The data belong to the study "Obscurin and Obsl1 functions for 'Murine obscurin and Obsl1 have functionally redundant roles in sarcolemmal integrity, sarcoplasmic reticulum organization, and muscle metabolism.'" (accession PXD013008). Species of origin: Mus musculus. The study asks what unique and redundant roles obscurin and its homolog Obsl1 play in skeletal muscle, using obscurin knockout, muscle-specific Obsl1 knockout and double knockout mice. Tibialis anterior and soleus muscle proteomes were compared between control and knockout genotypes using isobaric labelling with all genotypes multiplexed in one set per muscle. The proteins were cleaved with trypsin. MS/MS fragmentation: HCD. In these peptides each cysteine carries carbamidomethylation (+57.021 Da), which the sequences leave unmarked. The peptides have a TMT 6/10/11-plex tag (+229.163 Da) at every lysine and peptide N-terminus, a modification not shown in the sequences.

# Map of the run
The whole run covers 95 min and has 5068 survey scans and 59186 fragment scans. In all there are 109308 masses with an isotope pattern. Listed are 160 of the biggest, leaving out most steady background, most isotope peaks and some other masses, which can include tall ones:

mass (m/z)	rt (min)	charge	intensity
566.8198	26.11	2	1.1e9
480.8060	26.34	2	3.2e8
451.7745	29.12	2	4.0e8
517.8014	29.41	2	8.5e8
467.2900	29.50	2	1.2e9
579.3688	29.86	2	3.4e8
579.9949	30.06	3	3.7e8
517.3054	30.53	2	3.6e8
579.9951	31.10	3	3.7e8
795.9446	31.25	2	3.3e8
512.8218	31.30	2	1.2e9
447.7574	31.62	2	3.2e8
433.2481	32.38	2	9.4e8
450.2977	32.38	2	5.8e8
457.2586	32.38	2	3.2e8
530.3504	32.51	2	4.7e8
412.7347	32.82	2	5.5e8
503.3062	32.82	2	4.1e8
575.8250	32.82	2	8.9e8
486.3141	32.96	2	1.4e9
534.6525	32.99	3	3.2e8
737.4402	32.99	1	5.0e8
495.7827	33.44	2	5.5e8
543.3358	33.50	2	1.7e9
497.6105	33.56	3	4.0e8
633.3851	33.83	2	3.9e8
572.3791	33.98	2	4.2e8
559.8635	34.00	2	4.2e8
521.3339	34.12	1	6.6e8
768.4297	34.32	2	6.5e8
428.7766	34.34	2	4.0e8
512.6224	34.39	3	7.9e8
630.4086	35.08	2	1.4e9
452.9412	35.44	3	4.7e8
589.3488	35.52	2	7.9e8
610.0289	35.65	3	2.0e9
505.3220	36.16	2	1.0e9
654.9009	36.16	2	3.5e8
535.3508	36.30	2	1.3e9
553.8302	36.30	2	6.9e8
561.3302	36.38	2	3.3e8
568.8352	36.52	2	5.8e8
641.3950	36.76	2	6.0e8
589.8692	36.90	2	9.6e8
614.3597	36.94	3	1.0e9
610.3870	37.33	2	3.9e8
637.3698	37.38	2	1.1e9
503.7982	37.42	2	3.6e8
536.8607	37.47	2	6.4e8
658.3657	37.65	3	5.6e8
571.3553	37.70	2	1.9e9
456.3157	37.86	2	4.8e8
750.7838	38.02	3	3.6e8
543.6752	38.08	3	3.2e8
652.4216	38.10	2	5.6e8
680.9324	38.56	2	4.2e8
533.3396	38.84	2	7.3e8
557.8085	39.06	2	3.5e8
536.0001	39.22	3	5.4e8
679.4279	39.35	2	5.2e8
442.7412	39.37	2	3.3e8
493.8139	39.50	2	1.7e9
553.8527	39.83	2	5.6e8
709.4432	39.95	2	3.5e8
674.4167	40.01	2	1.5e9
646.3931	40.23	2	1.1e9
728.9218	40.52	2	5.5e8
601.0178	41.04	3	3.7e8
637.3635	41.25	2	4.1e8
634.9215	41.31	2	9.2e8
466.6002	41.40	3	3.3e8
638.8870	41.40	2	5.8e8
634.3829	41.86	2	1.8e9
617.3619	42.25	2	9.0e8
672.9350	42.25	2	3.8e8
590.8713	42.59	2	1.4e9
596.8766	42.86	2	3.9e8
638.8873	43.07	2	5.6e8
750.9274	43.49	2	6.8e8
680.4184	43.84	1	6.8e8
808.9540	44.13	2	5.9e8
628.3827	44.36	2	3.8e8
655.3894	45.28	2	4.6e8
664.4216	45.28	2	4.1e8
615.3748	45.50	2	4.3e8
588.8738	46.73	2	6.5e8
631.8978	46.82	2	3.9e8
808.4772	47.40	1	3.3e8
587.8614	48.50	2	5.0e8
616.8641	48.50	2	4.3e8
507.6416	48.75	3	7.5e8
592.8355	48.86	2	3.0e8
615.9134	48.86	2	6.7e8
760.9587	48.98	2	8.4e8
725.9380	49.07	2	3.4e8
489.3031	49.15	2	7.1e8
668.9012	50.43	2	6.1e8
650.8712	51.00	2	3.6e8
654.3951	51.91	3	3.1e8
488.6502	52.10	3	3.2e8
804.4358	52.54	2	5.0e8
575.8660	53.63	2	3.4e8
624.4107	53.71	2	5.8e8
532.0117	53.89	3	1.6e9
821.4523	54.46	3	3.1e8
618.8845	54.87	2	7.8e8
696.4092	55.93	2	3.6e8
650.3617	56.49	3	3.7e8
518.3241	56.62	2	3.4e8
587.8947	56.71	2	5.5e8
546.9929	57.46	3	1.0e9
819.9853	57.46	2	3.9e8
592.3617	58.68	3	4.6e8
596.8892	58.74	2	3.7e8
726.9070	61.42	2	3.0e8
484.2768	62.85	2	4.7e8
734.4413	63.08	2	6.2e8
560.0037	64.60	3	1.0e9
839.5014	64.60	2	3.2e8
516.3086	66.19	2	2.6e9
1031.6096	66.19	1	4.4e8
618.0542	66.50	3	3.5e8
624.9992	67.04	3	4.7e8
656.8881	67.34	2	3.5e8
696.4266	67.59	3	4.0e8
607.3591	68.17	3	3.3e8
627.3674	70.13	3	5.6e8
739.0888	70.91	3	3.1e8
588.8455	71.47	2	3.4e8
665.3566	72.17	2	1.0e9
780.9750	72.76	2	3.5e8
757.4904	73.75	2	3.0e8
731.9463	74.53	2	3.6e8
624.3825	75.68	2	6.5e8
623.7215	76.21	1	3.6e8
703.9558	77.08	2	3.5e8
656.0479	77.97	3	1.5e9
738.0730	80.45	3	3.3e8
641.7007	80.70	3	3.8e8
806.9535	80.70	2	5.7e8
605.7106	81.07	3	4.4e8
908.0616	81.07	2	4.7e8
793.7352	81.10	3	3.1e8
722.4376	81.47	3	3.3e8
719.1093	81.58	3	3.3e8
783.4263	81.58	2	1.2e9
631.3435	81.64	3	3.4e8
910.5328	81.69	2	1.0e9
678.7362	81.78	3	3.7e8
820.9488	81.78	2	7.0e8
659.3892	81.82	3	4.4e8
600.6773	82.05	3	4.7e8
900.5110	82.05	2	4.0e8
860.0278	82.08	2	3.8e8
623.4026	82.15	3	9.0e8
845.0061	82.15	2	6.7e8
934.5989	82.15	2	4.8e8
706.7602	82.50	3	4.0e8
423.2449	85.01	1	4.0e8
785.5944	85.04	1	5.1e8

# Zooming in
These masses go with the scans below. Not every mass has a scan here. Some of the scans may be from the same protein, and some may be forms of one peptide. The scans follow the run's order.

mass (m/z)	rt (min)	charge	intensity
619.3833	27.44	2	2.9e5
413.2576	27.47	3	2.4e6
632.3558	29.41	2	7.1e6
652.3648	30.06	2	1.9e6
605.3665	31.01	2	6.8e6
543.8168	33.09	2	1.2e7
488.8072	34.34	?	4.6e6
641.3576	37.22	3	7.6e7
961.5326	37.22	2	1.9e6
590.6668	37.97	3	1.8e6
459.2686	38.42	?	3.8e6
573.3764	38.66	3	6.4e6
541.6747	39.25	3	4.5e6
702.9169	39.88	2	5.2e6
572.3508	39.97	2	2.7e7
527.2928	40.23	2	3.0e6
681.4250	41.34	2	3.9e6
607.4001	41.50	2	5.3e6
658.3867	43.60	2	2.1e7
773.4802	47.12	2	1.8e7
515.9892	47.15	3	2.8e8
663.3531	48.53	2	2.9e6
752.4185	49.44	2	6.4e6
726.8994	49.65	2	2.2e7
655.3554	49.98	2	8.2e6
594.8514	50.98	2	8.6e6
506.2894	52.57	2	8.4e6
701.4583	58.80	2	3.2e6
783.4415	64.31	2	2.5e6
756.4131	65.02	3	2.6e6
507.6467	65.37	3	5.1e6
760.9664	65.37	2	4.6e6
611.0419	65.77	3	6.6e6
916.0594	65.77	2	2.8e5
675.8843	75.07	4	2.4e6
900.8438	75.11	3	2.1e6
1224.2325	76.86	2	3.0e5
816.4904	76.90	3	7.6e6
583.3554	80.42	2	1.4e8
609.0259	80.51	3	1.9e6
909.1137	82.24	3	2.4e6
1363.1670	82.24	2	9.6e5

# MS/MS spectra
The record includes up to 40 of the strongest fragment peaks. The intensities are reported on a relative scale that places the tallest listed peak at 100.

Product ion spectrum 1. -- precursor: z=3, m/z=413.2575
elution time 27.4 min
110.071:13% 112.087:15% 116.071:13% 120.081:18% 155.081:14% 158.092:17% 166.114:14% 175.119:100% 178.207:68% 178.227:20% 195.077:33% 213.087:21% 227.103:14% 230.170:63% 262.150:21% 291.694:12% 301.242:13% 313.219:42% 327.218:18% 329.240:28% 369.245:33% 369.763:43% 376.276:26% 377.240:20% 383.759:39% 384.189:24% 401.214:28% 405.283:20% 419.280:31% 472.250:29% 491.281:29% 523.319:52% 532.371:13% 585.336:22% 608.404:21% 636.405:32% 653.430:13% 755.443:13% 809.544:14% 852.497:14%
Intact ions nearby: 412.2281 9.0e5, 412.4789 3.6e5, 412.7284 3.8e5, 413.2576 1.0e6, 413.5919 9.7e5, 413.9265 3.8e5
Peak assignments: 175.119 (y1); 401.214 (y3); 472.250 (y4); 585.336 (y5); 755.443 (y7); 852.497 (y8); 653.430 (b4); 327.218 (b4++); 383.759 (b5++); 419.280 (b6++); 158.092 (y1-NH3); 384.189 (y3-NH3); 523.319 (b3-NH3); 636.405 (b4-NH3); 155.081 (PG internal); 227.103 (PE internal); 112.087 (Imm-R-NH3); 230.170 (tag ion)
First choice: RPGLLAPER
ID confidence: firm, 99%
Other candidates: n/a
From: non-specific serine/threonine protein kinase (Obscn, E9QQ96)

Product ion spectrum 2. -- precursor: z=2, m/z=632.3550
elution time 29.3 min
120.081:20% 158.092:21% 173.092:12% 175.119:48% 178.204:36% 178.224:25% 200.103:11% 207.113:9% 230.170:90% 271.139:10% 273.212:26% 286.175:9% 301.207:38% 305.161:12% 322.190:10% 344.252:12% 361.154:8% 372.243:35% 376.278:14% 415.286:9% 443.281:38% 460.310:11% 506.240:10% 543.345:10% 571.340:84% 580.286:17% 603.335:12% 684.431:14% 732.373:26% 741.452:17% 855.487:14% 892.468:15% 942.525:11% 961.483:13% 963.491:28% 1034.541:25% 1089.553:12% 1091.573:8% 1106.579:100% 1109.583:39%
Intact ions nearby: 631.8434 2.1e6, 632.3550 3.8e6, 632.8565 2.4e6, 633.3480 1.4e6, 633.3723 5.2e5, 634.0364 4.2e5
Peak assignments: 175.119 (y1); 322.190 (y2); 580.286 (y5); 892.468 (y8); 963.491 (y9); 301.207 (b1); 372.243 (b2); 443.281 (b3); 571.340 (b4); 684.431 (b5); 741.452 (b6); 855.487 (b7); 942.525 (b8); 158.092 (y1-NH3); 305.161 (y2-NH3); 506.240 (y4-NH3); 273.212 (a1); 344.252 (a2); 415.286 (a3); 543.345 (a4); 200.103 (AQ internal); 271.139 (AAQ internal); 120.081 (Imm-F); 230.170 (tag ion)
First choice: AAAQIGNSFR
ID confidence: firm, 99%
Other candidates: n/a
From: Glycine--tRNA ligase (Gars1, Q9CZD3)

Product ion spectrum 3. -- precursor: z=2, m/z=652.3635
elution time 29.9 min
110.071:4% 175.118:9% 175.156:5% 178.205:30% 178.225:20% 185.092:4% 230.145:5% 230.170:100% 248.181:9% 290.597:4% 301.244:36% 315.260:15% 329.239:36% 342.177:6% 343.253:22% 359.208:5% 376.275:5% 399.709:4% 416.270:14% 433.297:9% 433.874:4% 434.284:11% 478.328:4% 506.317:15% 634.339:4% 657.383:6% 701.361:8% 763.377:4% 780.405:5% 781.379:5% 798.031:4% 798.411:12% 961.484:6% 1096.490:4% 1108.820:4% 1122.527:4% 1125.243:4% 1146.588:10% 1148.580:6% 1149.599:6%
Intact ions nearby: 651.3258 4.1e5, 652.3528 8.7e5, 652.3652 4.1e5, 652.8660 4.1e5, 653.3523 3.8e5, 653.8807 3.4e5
Peak assignments: 175.118 (y1); 359.208 (y3); 701.361 (y7); 798.411 (y8); 399.709 (y8++); 961.484 (y9); 343.253 (b1); 506.317 (b2); 342.177 (y3-NH3); 780.405 (y8-H2O); 781.379 (y8-NH3); 315.260 (a1); 478.328 (a2); 230.170 (tag ion)
First choice: LYPPGTSPSR
ID confidence: fair, 80%
Other candidates: n/a
From: non-specific serine/threonine protein kinase (Obscn, E9QQ96), if the peptide is right

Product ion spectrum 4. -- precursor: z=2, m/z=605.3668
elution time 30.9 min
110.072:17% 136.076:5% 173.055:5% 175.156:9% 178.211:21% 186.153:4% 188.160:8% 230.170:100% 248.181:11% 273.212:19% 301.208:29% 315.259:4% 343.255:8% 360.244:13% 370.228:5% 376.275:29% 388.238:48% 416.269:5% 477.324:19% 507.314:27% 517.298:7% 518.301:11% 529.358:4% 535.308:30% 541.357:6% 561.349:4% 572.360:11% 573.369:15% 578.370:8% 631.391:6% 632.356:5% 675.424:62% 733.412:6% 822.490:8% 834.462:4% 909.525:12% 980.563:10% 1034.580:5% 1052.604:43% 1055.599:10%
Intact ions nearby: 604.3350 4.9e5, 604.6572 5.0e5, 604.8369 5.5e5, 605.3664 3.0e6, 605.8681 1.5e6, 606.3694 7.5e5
Peak assignments: 376.275 (y1); 477.324 (y2); 578.370 (y3); 675.424 (y4); 822.490 (y5); 909.525 (y6); 301.208 (b1); 388.238 (b2); 535.308 (b3); 632.356 (b4); 733.412 (b5); 834.462 (b6); 561.349 (y3-NH3); 370.228 (b2-H2O); 517.298 (b3-H2O); 273.212 (a1); 360.244 (a2); 507.314 (a3); 230.170 (tag ion)
First choice: ASFPTTK
ID confidence: firm, 99%
Other candidates: n/a
From: Hemoglobin subunit alpha (Hba, P01942) (or a close relative)

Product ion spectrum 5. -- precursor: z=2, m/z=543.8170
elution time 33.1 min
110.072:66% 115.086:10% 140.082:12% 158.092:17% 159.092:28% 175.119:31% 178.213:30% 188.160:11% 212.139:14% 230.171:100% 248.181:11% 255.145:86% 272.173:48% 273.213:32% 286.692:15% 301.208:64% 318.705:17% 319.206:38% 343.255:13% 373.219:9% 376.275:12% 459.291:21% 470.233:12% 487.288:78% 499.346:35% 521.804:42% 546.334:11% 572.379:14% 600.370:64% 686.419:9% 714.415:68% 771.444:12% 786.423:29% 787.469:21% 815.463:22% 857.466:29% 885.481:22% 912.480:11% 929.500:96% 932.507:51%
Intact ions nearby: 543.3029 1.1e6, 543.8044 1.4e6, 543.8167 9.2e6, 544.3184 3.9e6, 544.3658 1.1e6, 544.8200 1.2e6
Peak assignments: 175.119 (y1); 272.173 (y2); 373.219 (y3); 786.423 (y6); 301.208 (b1); 487.288 (b2); 600.370 (b3); 714.415 (b4); 815.463 (b5); 158.092 (y1-NH3); 255.145 (y2-NH3); 470.233 (y4-NH3); 273.213 (a1); 459.291 (a2); 572.379 (a3); 686.419 (a4); 787.469 (a5); 159.092 (Imm-W); 230.171 (tag ion)
First choice: AWINTPR
ID confidence: firm, 99%
Other candidates: n/a
From: Thioredoxin-dependent peroxide reductase, mitochondrial (Prdx3, P20108) (or a close relative)

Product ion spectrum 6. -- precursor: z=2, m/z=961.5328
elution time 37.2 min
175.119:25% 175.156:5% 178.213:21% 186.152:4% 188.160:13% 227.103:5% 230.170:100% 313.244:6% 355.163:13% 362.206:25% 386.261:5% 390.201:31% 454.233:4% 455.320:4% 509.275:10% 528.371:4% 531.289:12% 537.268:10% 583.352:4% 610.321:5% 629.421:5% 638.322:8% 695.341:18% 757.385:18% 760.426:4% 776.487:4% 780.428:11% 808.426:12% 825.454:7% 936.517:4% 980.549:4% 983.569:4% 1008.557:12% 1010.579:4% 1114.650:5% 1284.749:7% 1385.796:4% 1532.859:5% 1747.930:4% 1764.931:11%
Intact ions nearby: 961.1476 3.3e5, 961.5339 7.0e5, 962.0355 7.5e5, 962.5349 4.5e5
Peak assignments: 175.119 (y1); 531.289 (y4); 757.385 (y6); 1114.650 (y7); 1284.749 (y9); 1385.796 (y10); 1532.859 (y11); 390.201 (b1); 537.268 (b2); 638.322 (b3); 695.341 (b4); 808.426 (b5); 583.352 (b6++); 760.426 (b9++); 1747.930 (b11); 362.206 (a1); 509.275 (a2); 610.321 (a3); 780.428 (a5); 227.103 (PE internal); 355.163 (PEQ internal); 454.233 (PEQV internal); 455.320 (KP internal); 528.371 (GLK internal); 629.421 (TGLK internal); 230.170 (tag ion)
First choice: CFTGLKPEQVER
ID confidence: firm, 99%
Other candidates: n/a
From: Aspartate aminotransferase, mitochondrial (Got2, P05202)

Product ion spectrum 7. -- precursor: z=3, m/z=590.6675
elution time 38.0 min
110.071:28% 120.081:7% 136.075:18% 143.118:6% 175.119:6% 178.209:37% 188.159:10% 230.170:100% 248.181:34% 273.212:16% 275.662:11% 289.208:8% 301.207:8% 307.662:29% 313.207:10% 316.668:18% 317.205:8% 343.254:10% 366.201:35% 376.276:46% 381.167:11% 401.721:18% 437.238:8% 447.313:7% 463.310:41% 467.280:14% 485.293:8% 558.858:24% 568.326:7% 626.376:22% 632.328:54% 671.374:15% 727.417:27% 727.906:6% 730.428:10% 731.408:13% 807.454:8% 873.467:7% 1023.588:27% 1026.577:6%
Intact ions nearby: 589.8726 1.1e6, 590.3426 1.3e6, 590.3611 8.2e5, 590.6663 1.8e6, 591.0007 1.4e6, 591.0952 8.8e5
Peak assignments: 376.276 (y1); 463.310 (y2); 626.376 (y3); 727.417 (y4); 301.207 (b1); 485.293 (b3); 632.328 (b4); 731.408 (b5); 873.467 (b7); 467.280 (b3-H2O); 568.326 (b4-CH4SO); 273.212 (a1); 136.075 (Imm-Y); 230.170 (tag ion)
First choice: APSM(ox)VAAAVTYSK
ID confidence: firm, 99%
Other candidates: n/a
From: ATP synthase F(0) complex subunit g, mitochondrial (Atp5mg, Q9CPQ8)

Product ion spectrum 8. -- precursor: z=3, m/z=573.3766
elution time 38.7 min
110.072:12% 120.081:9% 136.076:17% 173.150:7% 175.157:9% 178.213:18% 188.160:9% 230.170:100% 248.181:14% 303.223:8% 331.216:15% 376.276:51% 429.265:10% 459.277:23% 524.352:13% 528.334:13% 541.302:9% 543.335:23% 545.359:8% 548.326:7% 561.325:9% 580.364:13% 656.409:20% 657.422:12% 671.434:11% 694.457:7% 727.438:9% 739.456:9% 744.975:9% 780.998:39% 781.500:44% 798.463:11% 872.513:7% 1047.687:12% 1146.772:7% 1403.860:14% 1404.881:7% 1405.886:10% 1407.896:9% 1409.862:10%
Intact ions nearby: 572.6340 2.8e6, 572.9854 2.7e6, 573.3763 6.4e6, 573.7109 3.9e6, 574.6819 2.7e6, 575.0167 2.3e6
Peak assignments: 376.276 (y1); 1047.687 (y5); 524.352 (y5++); 1146.772 (y6); 694.457 (y8++); 331.216 (b1); 459.277 (b2); 671.434 (b4); 872.513 (b6); 303.223 (a1); 230.170 (tag ion)
First choice: TQLVSNLKK
ID confidence: firm, 99%
Other candidates: n/a
From: Aspartate aminotransferase, mitochondrial (Got2, P05202)

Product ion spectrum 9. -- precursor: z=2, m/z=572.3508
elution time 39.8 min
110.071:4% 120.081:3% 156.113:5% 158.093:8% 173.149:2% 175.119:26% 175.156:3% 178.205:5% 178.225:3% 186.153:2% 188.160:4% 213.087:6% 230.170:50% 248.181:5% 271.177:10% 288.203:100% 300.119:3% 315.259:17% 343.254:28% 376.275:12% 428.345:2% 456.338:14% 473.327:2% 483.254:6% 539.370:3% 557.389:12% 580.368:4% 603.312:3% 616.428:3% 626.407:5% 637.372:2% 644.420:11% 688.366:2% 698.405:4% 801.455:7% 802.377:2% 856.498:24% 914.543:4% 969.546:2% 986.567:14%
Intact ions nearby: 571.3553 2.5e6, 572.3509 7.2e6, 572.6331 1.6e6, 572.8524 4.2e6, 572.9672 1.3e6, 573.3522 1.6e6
Peak assignments: 175.119 (y1); 288.203 (y2); 688.366 (y6); 801.455 (y7); 343.254 (b1); 456.338 (b2); 557.389 (b3); 644.420 (b4); 856.498 (b6); 158.093 (y1-NH3); 271.177 (y2-NH3); 483.254 (y4-NH3); 539.370 (b3-H2O); 626.407 (b4-H2O); 315.259 (a1); 428.345 (a2); 616.428 (a4); 213.087 (PD internal); 300.119 (SPD internal); 230.170 (tag ion)
First choice: ILTSPDLR
ID confidence: firm, 99%
Other candidates: n/a
From: Aspartate aminotransferase, mitochondrial (Got2, P05202)

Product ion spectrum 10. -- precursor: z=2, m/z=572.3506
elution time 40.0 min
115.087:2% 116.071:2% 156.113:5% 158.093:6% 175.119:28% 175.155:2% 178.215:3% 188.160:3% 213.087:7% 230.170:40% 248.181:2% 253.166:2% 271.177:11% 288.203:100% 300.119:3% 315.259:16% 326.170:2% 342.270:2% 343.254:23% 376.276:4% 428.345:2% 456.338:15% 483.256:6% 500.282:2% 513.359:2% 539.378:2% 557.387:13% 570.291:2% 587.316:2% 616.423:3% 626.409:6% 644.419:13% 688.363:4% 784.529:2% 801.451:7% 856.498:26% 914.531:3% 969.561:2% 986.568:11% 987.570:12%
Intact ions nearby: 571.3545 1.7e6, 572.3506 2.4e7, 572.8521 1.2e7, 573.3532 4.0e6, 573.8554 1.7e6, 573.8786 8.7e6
Same precursor as scan 9 and at about the same time. The peaks in common include that scan's b2, b3, b4, b6, y1, y2, y6 and y7.
Peak assignments: 175.119 (y1); 288.203 (y2); 500.282 (y4); 587.316 (y5); 688.363 (y6); 801.451 (y7); 343.254 (b1); 456.338 (b2); 557.387 (b3); 644.419 (b4); 856.498 (b6); 158.093 (y1-NH3); 271.177 (y2-NH3); 483.256 (y4-NH3); 570.291 (y5-NH3); 539.378 (b3-H2O); 626.409 (b4-H2O); 315.259 (a1); 428.345 (a2); 616.423 (a4); 213.087 (PD internal); 300.119 (SPD internal); 326.170 (PDL internal); 230.170 (tag ion)
First choice: ILTSPDLR
ID confidence: firm, 99%
Other candidates: n/a
From: Aspartate aminotransferase, mitochondrial (Got2, P05202)

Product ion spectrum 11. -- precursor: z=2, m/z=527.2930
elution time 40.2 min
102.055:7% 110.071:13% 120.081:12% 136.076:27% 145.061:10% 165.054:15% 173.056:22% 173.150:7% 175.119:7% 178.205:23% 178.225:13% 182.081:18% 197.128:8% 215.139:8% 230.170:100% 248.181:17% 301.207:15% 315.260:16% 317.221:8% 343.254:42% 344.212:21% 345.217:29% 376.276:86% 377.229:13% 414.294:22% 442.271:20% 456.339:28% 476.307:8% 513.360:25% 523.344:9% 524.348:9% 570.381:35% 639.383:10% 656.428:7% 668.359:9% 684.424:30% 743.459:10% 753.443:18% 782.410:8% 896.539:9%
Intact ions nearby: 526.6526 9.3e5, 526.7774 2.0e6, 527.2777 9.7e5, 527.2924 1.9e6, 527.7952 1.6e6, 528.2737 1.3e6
Peak assignments: none
First choice: unknown

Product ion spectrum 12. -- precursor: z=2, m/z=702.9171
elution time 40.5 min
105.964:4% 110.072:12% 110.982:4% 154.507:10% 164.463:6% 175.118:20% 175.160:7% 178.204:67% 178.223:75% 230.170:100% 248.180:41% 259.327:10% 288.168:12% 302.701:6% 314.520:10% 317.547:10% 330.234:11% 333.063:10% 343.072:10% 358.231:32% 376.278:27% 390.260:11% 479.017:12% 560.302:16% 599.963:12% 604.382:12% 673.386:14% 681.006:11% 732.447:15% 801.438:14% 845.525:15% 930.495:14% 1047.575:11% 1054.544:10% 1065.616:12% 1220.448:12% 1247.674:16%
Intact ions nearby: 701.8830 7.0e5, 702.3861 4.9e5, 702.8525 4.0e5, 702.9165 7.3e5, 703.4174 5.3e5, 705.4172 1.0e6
Peak assignments: 376.278 (y1); 604.382 (y3); 732.447 (y4); 845.525 (y5); 358.231 (b1); 560.302 (b2); 673.386 (b3); 801.438 (b4); 930.495 (b5); 330.234 (a1); 230.170 (tag ion)
First choice: QW(ox)LQEVK
ID confidence: good, 90%
Other candidates: n/a
From: Aspartate aminotransferase, mitochondrial (Got2, P05202)

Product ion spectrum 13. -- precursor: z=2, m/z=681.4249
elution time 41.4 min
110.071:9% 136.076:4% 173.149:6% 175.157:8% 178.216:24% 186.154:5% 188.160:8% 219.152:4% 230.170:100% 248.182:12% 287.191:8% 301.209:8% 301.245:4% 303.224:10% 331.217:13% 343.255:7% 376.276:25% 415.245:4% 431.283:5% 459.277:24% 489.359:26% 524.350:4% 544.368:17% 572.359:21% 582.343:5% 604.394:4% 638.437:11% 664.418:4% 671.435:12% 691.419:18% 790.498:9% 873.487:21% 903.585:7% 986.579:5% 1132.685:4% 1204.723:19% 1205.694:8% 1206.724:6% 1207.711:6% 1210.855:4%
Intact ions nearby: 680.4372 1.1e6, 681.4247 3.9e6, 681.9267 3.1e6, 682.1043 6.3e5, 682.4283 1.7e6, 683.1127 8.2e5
Relative to scan 8, the neutral mass is about 356.27 Da lighter. The peaks in common include scan 8's b1, b2, b4 and y1. Shifted by that mass: that scan's y5 to 691.419 (y4 here), y6 to 790.498 (y5 here).
Peak assignments: 376.276 (y1); 489.359 (y2); 604.394 (y3); 691.419 (y4); 790.498 (y5); 903.585 (y6); 331.217 (b1); 459.277 (b2); 572.359 (b3); 671.435 (b4); 873.487 (b6); 986.579 (b7); 303.224 (a1); 431.283 (a2); 544.368 (a3); 230.170 (tag ion)
First choice: TQLVSN(deam)LK
ID confidence: firm, 99%
Other candidates: n/a
From: Aspartate aminotransferase, mitochondrial (Got2, P05202)

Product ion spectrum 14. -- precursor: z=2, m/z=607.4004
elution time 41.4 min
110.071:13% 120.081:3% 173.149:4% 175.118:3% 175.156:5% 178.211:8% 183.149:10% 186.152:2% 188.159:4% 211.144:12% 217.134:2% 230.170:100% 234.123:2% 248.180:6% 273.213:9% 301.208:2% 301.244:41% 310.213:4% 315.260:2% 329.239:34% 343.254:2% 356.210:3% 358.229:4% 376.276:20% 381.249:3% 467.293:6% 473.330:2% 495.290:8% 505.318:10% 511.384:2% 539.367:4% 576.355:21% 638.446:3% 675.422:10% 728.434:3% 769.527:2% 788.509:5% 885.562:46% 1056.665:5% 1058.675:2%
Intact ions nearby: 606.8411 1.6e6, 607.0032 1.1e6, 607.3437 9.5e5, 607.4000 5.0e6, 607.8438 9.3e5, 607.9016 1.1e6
Peak assignments: 376.276 (y1); 505.318 (y2); 576.355 (y3); 675.422 (y4); 788.509 (y5); 885.562 (y6); 329.239 (b1); 638.446 (b4); 301.244 (a1); 511.384 (a3); 183.149 (PL-CO internal); 211.144 (PL internal); 310.213 (PLV internal); 381.249 (PLVA internal); 230.170 (tag ion)
First choice: VPLVAEK
ID confidence: firm, 99%
Other candidates: n/a
From: Glycine--tRNA ligase (Gars1, Q9CZD3)

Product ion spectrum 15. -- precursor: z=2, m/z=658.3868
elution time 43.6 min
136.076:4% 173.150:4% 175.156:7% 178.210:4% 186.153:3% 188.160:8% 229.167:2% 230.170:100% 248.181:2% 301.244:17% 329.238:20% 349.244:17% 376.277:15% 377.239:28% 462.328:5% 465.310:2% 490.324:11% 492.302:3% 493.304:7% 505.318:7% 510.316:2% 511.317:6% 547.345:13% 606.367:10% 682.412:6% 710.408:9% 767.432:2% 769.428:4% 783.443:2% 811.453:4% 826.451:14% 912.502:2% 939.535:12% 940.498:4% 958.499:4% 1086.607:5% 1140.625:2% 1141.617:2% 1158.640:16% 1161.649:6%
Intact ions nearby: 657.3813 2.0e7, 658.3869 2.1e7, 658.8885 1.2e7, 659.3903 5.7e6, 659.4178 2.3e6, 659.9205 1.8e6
Peak assignments: 376.277 (y1); 505.318 (y2); 606.367 (y3); 769.428 (y4); 826.451 (y5); 939.535 (y6); 377.239 (b1); 490.324 (b2); 547.345 (b3); 710.408 (b4); 811.453 (b5); 940.498 (b6); 349.244 (a1); 462.328 (a2); 682.412 (a4); 912.502 (a6); 136.076 (Imm-Y); 230.170 (tag ion)
First choice: FLGYTEK
ID confidence: firm, 99%
Other candidates: n/a
From: Epoxide hydrolase 1 (Ephx1, Q9D379)

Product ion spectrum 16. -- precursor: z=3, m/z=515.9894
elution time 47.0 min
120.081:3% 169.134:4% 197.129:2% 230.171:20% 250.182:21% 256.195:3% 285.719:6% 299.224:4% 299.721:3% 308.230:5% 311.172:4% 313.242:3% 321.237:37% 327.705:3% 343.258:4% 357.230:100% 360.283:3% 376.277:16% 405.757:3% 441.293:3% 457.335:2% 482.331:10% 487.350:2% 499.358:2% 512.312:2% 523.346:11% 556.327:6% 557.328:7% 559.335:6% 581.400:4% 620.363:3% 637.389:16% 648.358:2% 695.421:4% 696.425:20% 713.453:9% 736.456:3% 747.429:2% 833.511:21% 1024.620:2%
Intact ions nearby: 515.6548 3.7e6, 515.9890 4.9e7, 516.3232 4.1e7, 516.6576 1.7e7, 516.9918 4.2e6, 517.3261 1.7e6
Peak assignments: 376.277 (y1); 523.346 (y2); 637.389 (y3); 736.456 (y4); 833.511 (y5); 343.258 (b1); 499.358 (b2); 250.182 (b2++); 713.453 (b4); 357.230 (b4++); 405.757 (b5++); 512.312 (b7++); 620.363 (y3-NH3); 482.331 (b2-NH3); 581.400 (b3-NH3); 696.425 (b4-NH3); 169.134 (PV-CO internal); 197.129 (PV internal); 311.172 (PVN internal); 120.081 (Imm-F); 230.171 (tag ion)
First choice: LRVDPVNFK
ID confidence: firm, 99%
Other candidates: n/a
From: Hemoglobin subunit alpha (Hba, P01942) (or a close relative)

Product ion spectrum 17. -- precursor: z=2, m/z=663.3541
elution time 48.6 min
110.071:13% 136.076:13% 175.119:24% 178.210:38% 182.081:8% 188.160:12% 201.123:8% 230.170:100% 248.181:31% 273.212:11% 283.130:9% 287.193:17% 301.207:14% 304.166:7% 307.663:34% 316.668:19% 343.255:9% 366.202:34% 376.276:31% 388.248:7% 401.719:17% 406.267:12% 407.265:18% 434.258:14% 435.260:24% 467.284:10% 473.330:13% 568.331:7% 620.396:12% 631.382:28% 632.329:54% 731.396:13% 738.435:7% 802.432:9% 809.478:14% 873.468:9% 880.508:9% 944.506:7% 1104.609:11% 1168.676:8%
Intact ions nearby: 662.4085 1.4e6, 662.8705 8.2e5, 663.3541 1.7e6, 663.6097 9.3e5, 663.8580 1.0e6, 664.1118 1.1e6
Relative to scan 7, this peptide measures about 444.29 Da lighter. The peaks in common include scan 7's b1, b4, b5 and b7. Moved by the same mass: scan 7's y4 to 283.130 (y2 here).
Peak assignments: 182.081 (y1); 283.130 (y2); 301.207 (b1); 632.329 (b4); 731.396 (b5); 802.432 (b6); 873.468 (b7); 944.506 (b8); 467.284 (b3-H2O); 568.331 (b4-CH4SO); 738.435 (b6-CH4SO); 880.508 (b8-CH4SO); 273.212 (a1); 136.076 (Imm-Y); 230.170 (tag ion)
First choice: APSM(ox)VAAAVTY
ID confidence: firm, 98%
Other candidates: n/a
From: ATP synthase F(0) complex subunit g, mitochondrial (Atp5mg, Q9CPQ8)

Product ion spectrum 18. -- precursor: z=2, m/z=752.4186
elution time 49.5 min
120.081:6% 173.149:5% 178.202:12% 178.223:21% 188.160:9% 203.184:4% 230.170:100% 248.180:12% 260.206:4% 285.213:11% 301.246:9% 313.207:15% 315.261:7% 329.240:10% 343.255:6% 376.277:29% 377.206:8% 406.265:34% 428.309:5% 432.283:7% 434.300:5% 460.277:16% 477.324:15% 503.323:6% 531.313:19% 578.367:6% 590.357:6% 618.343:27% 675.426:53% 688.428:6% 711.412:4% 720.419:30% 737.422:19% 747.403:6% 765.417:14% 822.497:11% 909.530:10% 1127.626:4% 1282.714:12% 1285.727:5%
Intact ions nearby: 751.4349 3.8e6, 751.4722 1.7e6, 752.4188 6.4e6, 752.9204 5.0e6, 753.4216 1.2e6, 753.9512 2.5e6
Compared with scan 4, the neutral mass is about 294.10 Da heavier. Recurring here: scan 4's y1, y2, y3, y4, y5 and y6.
Peak assignments: 376.277 (y1); 477.324 (y2); 578.367 (y3); 675.426 (y4); 822.497 (y5); 909.530 (y6); 1127.626 (y8); 377.206 (b1); 460.277 (b2-CH4SO); 531.313 (b3-CH4SO); 618.343 (b4-CH4SO); 765.417 (b5-CH4SO); 720.419 (precursor-CH4SO++); 120.081 (Imm-F); 230.170 (tag ion)
First choice: M(ox)FASFPTTK
ID confidence: firm, 99%
Other candidates: n/a
From: Hemoglobin subunit alpha (Hba, P01942) (or a close relative)

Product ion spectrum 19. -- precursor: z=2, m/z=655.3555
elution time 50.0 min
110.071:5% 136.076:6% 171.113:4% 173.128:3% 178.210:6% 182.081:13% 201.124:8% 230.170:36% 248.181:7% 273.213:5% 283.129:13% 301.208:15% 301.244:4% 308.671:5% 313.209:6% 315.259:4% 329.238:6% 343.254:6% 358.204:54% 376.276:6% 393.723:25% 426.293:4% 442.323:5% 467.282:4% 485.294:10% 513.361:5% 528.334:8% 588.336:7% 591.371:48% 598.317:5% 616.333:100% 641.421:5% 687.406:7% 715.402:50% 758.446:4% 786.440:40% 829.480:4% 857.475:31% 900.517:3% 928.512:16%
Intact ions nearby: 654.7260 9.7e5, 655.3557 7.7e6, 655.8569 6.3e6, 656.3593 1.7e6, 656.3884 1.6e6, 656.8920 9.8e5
Compared with scan 17, this peptide measures about 16.00 Da lighter. Recurring here: scan 17's b1, y1 and y2. Moved by the same mass: that scan's b4 to 616.333, b5 to 715.402, b6 to 786.440, b7 to 857.475, b8 to 928.512.
Peak assignments: 182.081 (y1); 283.129 (y2); 301.208 (b1); 485.294 (b3); 616.333 (b4); 715.402 (b5); 786.440 (b6); 857.475 (b7); 928.512 (b8); 467.282 (b3-H2O); 598.317 (b4-H2O); 273.213 (a1); 588.336 (a4); 687.406 (a5); 758.446 (a6); 829.480 (a7); 900.517 (a8); 171.113 (VA internal); 173.128 (VT-CO internal); 201.124 (VT internal); 136.076 (Imm-Y); 230.170 (tag ion)
First choice: APSMVAAAVTY
ID confidence: firm, 99%
Other candidates: n/a
From: ATP synthase F(0) complex subunit g, mitochondrial (Atp5mg, Q9CPQ8)

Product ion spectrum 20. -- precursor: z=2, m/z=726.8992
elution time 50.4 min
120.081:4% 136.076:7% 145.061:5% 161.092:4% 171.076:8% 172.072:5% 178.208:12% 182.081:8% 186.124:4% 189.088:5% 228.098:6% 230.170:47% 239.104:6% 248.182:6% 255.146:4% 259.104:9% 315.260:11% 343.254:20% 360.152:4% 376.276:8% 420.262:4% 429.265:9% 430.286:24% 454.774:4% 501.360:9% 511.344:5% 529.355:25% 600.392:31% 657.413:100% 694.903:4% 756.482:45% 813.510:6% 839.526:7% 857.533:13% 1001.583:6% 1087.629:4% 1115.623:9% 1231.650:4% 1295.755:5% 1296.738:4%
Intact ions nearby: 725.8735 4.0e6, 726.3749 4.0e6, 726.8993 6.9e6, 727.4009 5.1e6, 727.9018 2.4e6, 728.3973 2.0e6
Peak assignments: 182.081 (y1); 239.104 (y2); 343.254 (b1); 430.286 (b2); 529.355 (b3); 600.392 (b4); 657.413 (b5); 756.482 (b6); 857.533 (b7); 1001.583 (b9); 1115.623 (b10); 511.344 (b3-H2O); 839.526 (b7-H2O); 315.260 (a1); 501.360 (a3); 1087.629 (a10); 145.061 (SG internal); 161.092 (TS-CO internal); 171.076 (TS-H2O internal); 172.072 (GN internal); 189.088 (TS internal); 259.104 (SGN internal); 360.152 (TSGN internal); 136.076 (Imm-Y); 230.170 (tag ion)
First choice: ISVAGVTSGNVGY
ID confidence: firm, 99%
Other candidates: n/a
From: Aspartate aminotransferase, mitochondrial (Got2, P05202)

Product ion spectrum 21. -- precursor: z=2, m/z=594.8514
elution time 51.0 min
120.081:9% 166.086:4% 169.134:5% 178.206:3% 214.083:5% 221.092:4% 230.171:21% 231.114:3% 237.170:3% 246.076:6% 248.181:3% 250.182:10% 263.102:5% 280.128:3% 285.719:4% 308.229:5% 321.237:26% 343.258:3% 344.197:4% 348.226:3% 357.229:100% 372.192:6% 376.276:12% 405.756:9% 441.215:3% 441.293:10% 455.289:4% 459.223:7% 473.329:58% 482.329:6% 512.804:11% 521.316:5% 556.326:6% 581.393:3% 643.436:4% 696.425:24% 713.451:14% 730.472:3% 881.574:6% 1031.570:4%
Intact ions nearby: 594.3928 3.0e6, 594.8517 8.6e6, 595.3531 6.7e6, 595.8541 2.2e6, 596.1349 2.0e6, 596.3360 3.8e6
Relative to scan 16, the neutral mass is about 357.26 Da lighter. The peaks in common include scan 16's b1, b4, b4++ and b5++. Shifted by that mass: that scan's y2 to 166.086 (y1 here), y3 to 280.128 (y2 here).
Peak assignments: 166.086 (y1); 280.128 (y2); 343.258 (b1); 713.451 (b4); 357.229 (b4++); 405.756 (b5++); 455.289 (b6++); 263.102 (y2-NH3); 459.223 (y4-NH3); 482.329 (b2-NH3); 581.393 (b3-NH3); 696.425 (b4-NH3); 348.226 (b4-H2O++); 120.081 (Imm-F); 230.171 (tag ion)
First choice: LRVDPVNF
ID confidence: firm, 99%
Other candidates: n/a
From: Hemoglobin subunit alpha (Hba, P01942) (or a close relative)

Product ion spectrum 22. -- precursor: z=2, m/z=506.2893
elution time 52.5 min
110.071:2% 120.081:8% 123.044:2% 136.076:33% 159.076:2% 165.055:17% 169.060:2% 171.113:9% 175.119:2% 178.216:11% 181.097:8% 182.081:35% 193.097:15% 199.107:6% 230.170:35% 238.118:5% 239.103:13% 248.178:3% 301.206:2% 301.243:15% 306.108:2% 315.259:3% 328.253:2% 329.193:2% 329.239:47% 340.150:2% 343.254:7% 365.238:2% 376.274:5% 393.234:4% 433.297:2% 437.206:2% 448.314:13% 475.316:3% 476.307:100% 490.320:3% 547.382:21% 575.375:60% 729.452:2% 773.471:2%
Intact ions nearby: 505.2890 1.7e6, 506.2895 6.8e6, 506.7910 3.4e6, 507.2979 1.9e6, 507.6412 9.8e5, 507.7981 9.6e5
Peak assignments: 182.081 (y1); 239.103 (y2); 340.150 (y3); 437.206 (y4); 329.239 (b1); 476.307 (b2); 575.375 (b3); 773.471 (b5); 301.243 (a1); 448.314 (a2); 547.382 (a3); 159.076 (TG internal); 171.113 (PT-CO internal); 181.097 (PT-H2O internal); 199.107 (PT internal); 120.081 (Imm-F); 136.076 (Imm-Y); 230.170 (tag ion)
First choice: VFVPTGY
ID confidence: firm, 99%
Other candidates: n/a
From: Epoxide hydrolase 1 (Ephx1, Q9D379)

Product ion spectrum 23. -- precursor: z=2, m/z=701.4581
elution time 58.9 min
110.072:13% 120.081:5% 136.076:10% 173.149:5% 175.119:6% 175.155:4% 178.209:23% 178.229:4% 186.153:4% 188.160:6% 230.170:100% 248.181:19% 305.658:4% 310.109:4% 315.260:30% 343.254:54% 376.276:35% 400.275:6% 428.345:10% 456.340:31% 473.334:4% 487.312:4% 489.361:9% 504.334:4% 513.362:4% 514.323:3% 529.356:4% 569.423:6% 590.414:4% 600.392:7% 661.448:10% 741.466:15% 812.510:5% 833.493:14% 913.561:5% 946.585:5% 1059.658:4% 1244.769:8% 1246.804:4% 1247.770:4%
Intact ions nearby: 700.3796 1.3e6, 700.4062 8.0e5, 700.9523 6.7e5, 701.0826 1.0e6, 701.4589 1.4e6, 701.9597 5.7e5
Peak assignments: 376.276 (y1); 489.361 (y2); 590.414 (y3); 661.448 (y4); 833.493 (y6); 946.585 (y7); 1059.658 (y8); 343.254 (b1); 456.340 (b2); 569.423 (b3); 741.466 (b5); 812.510 (b6); 913.561 (b7); 315.260 (a1); 428.345 (a2); 230.170 (tag ion)
First choice: LIIGDATLK
ID confidence: firm, 99%
Other candidates: n/a
From: Dolichyl-diphosphooligosaccharide--protein glycosyltransferase subunit 2 (Rpn2, Q9DBG6)

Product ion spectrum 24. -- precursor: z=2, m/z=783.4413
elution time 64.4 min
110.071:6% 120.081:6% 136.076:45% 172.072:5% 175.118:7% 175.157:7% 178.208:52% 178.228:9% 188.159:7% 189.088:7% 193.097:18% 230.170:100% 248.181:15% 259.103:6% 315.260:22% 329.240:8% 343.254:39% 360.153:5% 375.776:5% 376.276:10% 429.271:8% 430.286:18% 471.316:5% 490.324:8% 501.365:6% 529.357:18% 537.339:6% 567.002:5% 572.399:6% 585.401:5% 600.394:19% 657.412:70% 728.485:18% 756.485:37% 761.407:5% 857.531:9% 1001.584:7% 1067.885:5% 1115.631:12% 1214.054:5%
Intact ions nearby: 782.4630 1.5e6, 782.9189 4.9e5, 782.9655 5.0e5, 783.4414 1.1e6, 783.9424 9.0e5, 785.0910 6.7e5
Relative to scan 20, the neutral mass is about 113.08 Da heavier. Shared peaks include scan 20's b2, b3, b4, b5, b6, b7, b9 and b10.
Peak assignments: 343.254 (b1); 430.286 (b2); 529.357 (b3); 600.394 (b4); 657.412 (b5); 756.485 (b6); 857.531 (b7); 1001.584 (b9); 1115.631 (b10); 315.260 (a1); 501.365 (a3); 572.399 (a4); 728.485 (a6); 172.072 (GN internal); 189.088 (TS internal); 259.103 (SGN internal); 360.153 (TSGN internal); 136.076 (Imm-Y); 230.170 (tag ion)
First choice: ISVAGVTSGNVGYL
ID confidence: firm, 99%
Other candidates: n/a
From: Aspartate aminotransferase, mitochondrial (Got2, P05202)

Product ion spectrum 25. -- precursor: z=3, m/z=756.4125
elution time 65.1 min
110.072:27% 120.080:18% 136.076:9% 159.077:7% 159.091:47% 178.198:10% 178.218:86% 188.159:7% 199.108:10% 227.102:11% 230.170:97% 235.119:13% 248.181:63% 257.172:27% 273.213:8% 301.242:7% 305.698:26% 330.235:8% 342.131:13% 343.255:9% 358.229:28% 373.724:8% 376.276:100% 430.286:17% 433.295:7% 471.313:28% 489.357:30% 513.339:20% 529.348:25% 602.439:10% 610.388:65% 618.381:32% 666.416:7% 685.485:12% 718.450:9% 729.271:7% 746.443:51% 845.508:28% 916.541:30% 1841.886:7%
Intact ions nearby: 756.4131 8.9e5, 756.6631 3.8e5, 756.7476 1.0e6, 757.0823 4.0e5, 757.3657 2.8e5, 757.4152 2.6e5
Peak assignments: 376.276 (y1); 513.339 (y2); 257.172 (y2++); 610.388 (y3); 305.698 (y3++); 358.229 (b1); 471.313 (b2); 618.381 (b3); 746.443 (b4); 845.508 (b5); 916.541 (b6); 330.235 (a1); 718.450 (a4); 199.108 (PE-CO internal); 227.102 (PE internal); 235.119 (PH internal); 342.131 (DPE internal); 110.072 (Imm-H); 120.080 (Imm-F); 159.091 (Imm-W); 230.170 (tag ion)
First choice: QIFQVAWVDPEDPHK
ID confidence: firm, 99%
Other candidates: n/a
From: Acetyl-CoA carboxylase 2 (Acacb, E9Q4Z2)

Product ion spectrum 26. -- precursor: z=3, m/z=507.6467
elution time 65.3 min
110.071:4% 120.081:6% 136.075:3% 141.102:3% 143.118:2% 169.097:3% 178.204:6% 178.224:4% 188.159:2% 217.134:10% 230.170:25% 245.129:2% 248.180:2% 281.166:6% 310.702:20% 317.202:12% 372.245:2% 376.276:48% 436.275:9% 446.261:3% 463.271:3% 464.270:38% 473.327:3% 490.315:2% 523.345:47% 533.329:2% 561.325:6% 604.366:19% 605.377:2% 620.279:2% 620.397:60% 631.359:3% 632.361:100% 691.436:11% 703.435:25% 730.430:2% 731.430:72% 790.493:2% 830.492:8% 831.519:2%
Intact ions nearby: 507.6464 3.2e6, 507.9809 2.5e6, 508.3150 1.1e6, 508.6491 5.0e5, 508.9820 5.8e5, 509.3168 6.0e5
Peak assignments: 376.276 (y1); 523.345 (y2); 620.397 (y3); 310.702 (y3++); 691.436 (y4); 317.202 (b1); 464.270 (b2); 561.325 (b3); 632.361 (b4); 731.430 (b5); 830.492 (b6); 446.261 (b2-H2O); 436.275 (a2); 533.329 (a3); 604.366 (a4); 703.435 (a5); 141.102 (PA-CO internal); 169.097 (PA internal); 217.134 (FP-CO internal); 245.129 (FP internal); 120.081 (Imm-F); 230.170 (tag ion)
First choice: SFPAVVAPFK
ID confidence: firm, 99%
Other candidates: n/a
From: Glycine--tRNA ligase (Gars1, Q9CZD3)

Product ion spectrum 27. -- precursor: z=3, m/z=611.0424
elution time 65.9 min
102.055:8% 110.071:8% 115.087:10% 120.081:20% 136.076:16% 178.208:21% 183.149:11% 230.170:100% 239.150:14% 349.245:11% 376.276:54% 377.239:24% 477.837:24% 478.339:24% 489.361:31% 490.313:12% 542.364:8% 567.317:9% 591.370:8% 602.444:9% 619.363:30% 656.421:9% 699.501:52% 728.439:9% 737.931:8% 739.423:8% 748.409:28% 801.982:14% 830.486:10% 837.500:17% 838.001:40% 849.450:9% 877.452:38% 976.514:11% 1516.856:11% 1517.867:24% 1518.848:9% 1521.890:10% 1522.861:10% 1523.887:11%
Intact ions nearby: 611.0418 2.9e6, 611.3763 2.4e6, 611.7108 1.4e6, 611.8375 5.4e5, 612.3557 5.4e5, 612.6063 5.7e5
Peak assignments: 376.276 (y1); 489.361 (y2); 602.444 (y3); 699.501 (y4); 477.837 (y6++); 542.364 (y7++); 377.239 (b1); 619.363 (b3); 748.409 (b4); 877.452 (b5); 976.514 (b6); 349.245 (a1); 591.370 (a3); 849.450 (a5); 102.055 (Imm-E); 120.081 (Imm-F); 230.170 (tag ion); 478.339 (y6++ isotope)
First choice: FLEEEVRPLLK
ID confidence: firm, 99%
Other candidates: n/a
From: Adenylosuccinate lyase (Adsl, P54822)

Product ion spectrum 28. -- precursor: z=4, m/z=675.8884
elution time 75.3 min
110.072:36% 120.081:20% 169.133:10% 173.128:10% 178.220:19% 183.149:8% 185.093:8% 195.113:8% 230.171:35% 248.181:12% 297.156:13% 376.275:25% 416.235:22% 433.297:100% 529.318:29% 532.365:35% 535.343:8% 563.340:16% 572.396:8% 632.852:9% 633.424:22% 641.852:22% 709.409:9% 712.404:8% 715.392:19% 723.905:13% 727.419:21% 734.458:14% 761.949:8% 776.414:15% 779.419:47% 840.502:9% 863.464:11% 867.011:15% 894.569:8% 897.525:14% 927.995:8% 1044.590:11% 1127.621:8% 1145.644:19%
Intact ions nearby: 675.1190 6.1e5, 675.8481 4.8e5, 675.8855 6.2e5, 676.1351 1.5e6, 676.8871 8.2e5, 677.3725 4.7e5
Peak assignments: 376.275 (y1); 433.297 (y2); 532.365 (y3); 734.458 (y5); 416.235 (b2); 529.318 (b3); 727.419 (b5); 840.502 (b6); 897.525 (b7); 1044.590 (b8); 1145.644 (b9); 641.852 (b10++); 715.392 (b11++); 779.419 (b12++); 863.464 (b14++); 563.340 (y9-H2O++); 709.409 (b5-H2O); 1127.621 (b9-H2O); 632.852 (b10-H2O++); 297.156 (QPA internal); 110.072 (Imm-H); 120.081 (Imm-F); 230.171 (tag ion)
First choice: ADLPTLGFTHFQPAQLTTVGK
ID confidence: good, 90%
Other candidates: n/a
From: Adenylosuccinate lyase (Adsl, P54822)

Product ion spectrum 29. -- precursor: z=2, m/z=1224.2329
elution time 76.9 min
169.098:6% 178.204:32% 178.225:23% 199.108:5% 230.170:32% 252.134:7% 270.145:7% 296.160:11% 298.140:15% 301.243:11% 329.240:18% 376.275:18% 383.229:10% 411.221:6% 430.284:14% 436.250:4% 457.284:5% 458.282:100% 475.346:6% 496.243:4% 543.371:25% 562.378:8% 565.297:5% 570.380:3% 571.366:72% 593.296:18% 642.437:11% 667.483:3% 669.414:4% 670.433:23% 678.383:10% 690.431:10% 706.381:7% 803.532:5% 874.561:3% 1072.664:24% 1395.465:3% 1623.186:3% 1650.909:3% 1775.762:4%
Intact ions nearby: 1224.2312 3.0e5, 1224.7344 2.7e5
Peak assignments: 376.275 (y1); 475.346 (y2); 562.378 (y3); 690.431 (y4); 803.532 (y5); 874.561 (y6); 1072.664 (y8); 329.240 (b1); 458.282 (b2); 571.366 (b3); 670.433 (b4); 301.243 (a1); 430.284 (a2); 543.371 (a3); 642.437 (a4); 169.098 (PA internal); 199.108 (PT internal); 252.134 (TPA-H2O internal); 270.145 (TPA internal); 296.160 (PPT internal); 298.140 (PAE internal); 383.229 (IPTA internal); 496.243 (PTPAE internal); 593.296 (PPTPAE internal); 230.170 (tag ion)
First choice: VELVPPTPAEIPTAIQSVK
ID confidence: firm, 99%
Other candidates: n/a
From: ATP synthase F(0) complex subunit g, mitochondrial (Atp5mg, Q9CPQ8)

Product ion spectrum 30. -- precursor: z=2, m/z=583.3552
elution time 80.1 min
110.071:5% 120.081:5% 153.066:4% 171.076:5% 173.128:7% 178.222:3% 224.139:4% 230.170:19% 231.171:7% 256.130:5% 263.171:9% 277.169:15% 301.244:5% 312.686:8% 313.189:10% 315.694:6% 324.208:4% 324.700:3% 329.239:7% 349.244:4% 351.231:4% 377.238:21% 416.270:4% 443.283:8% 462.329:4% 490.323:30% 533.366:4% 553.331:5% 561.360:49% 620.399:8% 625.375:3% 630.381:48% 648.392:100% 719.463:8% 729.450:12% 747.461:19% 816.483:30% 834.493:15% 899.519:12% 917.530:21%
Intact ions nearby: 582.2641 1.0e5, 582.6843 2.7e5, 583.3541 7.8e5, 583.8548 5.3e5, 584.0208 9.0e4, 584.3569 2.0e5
Peak assignments: 231.171 (y2); 377.238 (b1); 490.323 (b2); 561.360 (b3); 648.392 (b4); 747.461 (b5); 834.493 (b6); 630.381 (b4-H2O); 729.450 (b5-H2O); 816.483 (b6-H2O); 917.530 (b7-H2O); 349.244 (a1); 462.329 (a2); 533.366 (a3); 620.399 (a4); 719.463 (a5); 120.081 (Imm-F); 230.170 (tag ion)
First choice: FLASVSTVL
ID confidence: tentative, 50%
Other candidates: FIASVSTVL, tentative, 50%
The I/L forms fit the peaks equally well.
From: Hemoglobin subunit alpha (Hba, P01942) (or a close relative)

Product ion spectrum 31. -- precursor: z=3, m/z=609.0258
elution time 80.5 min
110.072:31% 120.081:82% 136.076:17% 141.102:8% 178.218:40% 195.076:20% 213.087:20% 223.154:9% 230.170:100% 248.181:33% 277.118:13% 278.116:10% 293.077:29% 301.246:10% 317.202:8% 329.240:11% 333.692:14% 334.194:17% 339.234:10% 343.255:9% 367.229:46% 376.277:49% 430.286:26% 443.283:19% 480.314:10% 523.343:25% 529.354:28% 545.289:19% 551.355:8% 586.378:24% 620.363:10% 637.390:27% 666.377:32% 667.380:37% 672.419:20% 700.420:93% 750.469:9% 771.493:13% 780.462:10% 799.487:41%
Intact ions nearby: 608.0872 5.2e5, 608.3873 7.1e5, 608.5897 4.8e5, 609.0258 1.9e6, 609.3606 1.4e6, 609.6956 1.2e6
Peak assignments: 376.277 (y1); 523.343 (y2); 637.390 (y3); 750.469 (y4); 317.202 (b1); 430.286 (b2); 529.354 (b3); 586.378 (b4); 700.420 (b5); 799.487 (b6); 620.363 (y3-NH3); 367.229 (y4-NH3++); 771.493 (a6); 277.118 (FE internal); 120.081 (Imm-F); 230.170 (tag ion)
First choice: SLVGNVFELNFK
ID confidence: firm, 99%
Other candidates: n/a
From: Dolichyl-diphosphooligosaccharide--protein glycosyltransferase subunit 2 (Rpn2, Q9DBG6)

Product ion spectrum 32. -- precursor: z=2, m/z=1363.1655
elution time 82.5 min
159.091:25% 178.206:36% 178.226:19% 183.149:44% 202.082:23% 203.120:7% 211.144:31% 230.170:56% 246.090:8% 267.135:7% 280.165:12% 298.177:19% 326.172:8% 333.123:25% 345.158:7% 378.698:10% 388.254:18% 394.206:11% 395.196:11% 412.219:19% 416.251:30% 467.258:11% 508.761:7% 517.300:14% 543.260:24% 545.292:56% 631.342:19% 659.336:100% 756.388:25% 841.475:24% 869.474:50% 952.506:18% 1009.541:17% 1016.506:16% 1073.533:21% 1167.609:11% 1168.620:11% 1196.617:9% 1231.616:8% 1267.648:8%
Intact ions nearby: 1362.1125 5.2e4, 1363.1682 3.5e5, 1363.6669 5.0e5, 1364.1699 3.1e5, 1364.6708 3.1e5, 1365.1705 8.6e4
Peak assignments: 267.135 (y2); 416.251 (b1); 545.292 (b2); 659.336 (b3); 756.388 (b4); 869.474 (b5); 1016.506 (b6); 1073.533 (b7); 952.506 (b6-CH4SO); 388.254 (a1); 517.300 (a2); 631.342 (a3); 841.475 (a5); 183.149 (PL-CO internal); 202.082 (SN internal); 211.144 (PL internal); 246.090 (NM internal); 280.165 (PLS-H2O internal); 298.177 (PLS internal); 326.172 (DPL internal); 333.123 (SNM internal); 345.158 (WAS internal); 412.219 (PLSN internal); 543.260 (PLSNM internal); 159.091 (Imm-W); 230.170 (tag ion)
First choice: WENPLM(ox)GWASTADPLSNMVLTF
ID confidence: good, 90%
Other candidates: n/a
From: NADH dehydrogenase [ubiquinone] iron-sulfur protein 4, mitochondrial (Ndufs4, Q9CXZ1)

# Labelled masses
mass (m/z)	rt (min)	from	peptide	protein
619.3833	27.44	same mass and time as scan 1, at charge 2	RPGLLAPER	Obscn
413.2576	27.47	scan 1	RPGLLAPER	Obscn
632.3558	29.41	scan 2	AAAQIGNSFR	Gars1
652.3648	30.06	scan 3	LYPPGTSPSR (uncertain)	Obscn, if the peptide is right
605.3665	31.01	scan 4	ASFPTTK	Hba (or a close relative)
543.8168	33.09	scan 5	AWINTPR	Prdx3 (or a close relative)
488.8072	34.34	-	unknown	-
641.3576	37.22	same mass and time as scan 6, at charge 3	CFTGLKPEQVER	Got2
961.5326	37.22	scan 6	CFTGLKPEQVER	Got2
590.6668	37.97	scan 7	APSM(ox)VAAAVTYSK	Atp5mg
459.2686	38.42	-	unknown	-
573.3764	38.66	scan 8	TQLVSNLKK	Got2
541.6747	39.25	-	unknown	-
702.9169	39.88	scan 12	QW(ox)LQEVK	Got2
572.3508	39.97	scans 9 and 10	ILTSPDLR	Got2
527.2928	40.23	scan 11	unknown	-
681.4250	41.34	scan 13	TQLVSN(deam)LK	Got2
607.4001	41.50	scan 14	VPLVAEK	Gars1
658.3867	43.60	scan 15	FLGYTEK	Ephx1
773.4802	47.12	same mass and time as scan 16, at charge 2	LRVDPVNFK	Hba (or a close relative)
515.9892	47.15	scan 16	LRVDPVNFK	Hba (or a close relative)
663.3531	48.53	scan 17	APSM(ox)VAAAVTY	Atp5mg
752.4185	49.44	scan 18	M(ox)FASFPTTK	Hba (or a close relative)
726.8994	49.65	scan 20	ISVAGVTSGNVGY	Got2
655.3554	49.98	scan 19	APSMVAAAVTY	Atp5mg
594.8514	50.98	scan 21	LRVDPVNF	Hba (or a close relative)
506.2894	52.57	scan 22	VFVPTGY	Ephx1
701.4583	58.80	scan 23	LIIGDATLK	Rpn2
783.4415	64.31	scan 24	ISVAGVTSGNVGYL	Got2
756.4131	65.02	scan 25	QIFQVAWVDPEDPHK	Acacb
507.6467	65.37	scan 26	SFPAVVAPFK	Gars1
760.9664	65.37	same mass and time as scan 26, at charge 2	SFPAVVAPFK	Gars1
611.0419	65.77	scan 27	FLEEEVRPLLK	Adsl
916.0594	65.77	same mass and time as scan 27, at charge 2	FLEEEVRPLLK	Adsl
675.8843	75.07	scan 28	ADLPTLGFTHFQPAQLTTVGK	Adsl
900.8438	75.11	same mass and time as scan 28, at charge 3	ADLPTLGFTHFQPAQLTTVGK	Adsl
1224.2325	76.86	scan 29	VELVPPTPAEIPTAIQSVK	Atp5mg
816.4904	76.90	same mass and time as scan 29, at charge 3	VELVPPTPAEIPTAIQSVK	Atp5mg
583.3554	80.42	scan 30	FLASVSTVL (I or L uncertain)	Hba (or a close relative)
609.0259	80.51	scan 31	SLVGNVFELNFK	Rpn2
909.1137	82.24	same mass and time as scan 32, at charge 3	WENPLM(ox)GWASTADPLSNMVLTF	Ndufs4
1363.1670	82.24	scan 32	WENPLM(ox)GWASTADPLSNMVLTF	Ndufs4

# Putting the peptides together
- Scans 2, 14 and 26: 3 peptides of Glycine--tRNA ligase (Gars1, Q9CZD3). These scans cover residues 312-321, 468-474 and 596-605 of its 729 residues.
- Scans 4, 16, 18, 21 and 30: 5 peptides of Hemoglobin subunit alpha (Hba, P01942). These scans cover residues 33-41, 92-100 and 129-137 of its 142 residues. 2 of the peptides could also come from a close relative.
- Scans 6, 8, 9, 10, 12, 13, 20 and 24: 7 peptides of Aspartate aminotransferase, mitochondrial (Got2, P05202). These scans cover residues 330-337, 339-345, 356-364, 382-393 and 408-421 of its 430 residues.
- Scans 7, 17, 19 and 29: 3 peptides of ATP synthase F(0) complex subunit g, mitochondrial (Atp5mg, Q9CPQ8). These scans cover residues 12-24 and 36-54 of its 103 residues.
- Scans 15 and 22: 2 peptides of Epoxide hydrolase 1 (Ephx1, Q9D379). These scans cover residues 271-277 and 392-398 of its 455 residues.
- Scans 23 and 31: 2 peptides of Dolichyl-diphosphooligosaccharide--protein glycosyltransferase subunit 2 (Rpn2, Q9DBG6). These scans cover residues 326-337 and 483-491 of its 631 residues.
- Scans 27 and 28: 2 peptides of Adenylosuccinate lyase (Adsl, P54822). These scans cover residues 150-170 and 460-470 of its 484 residues.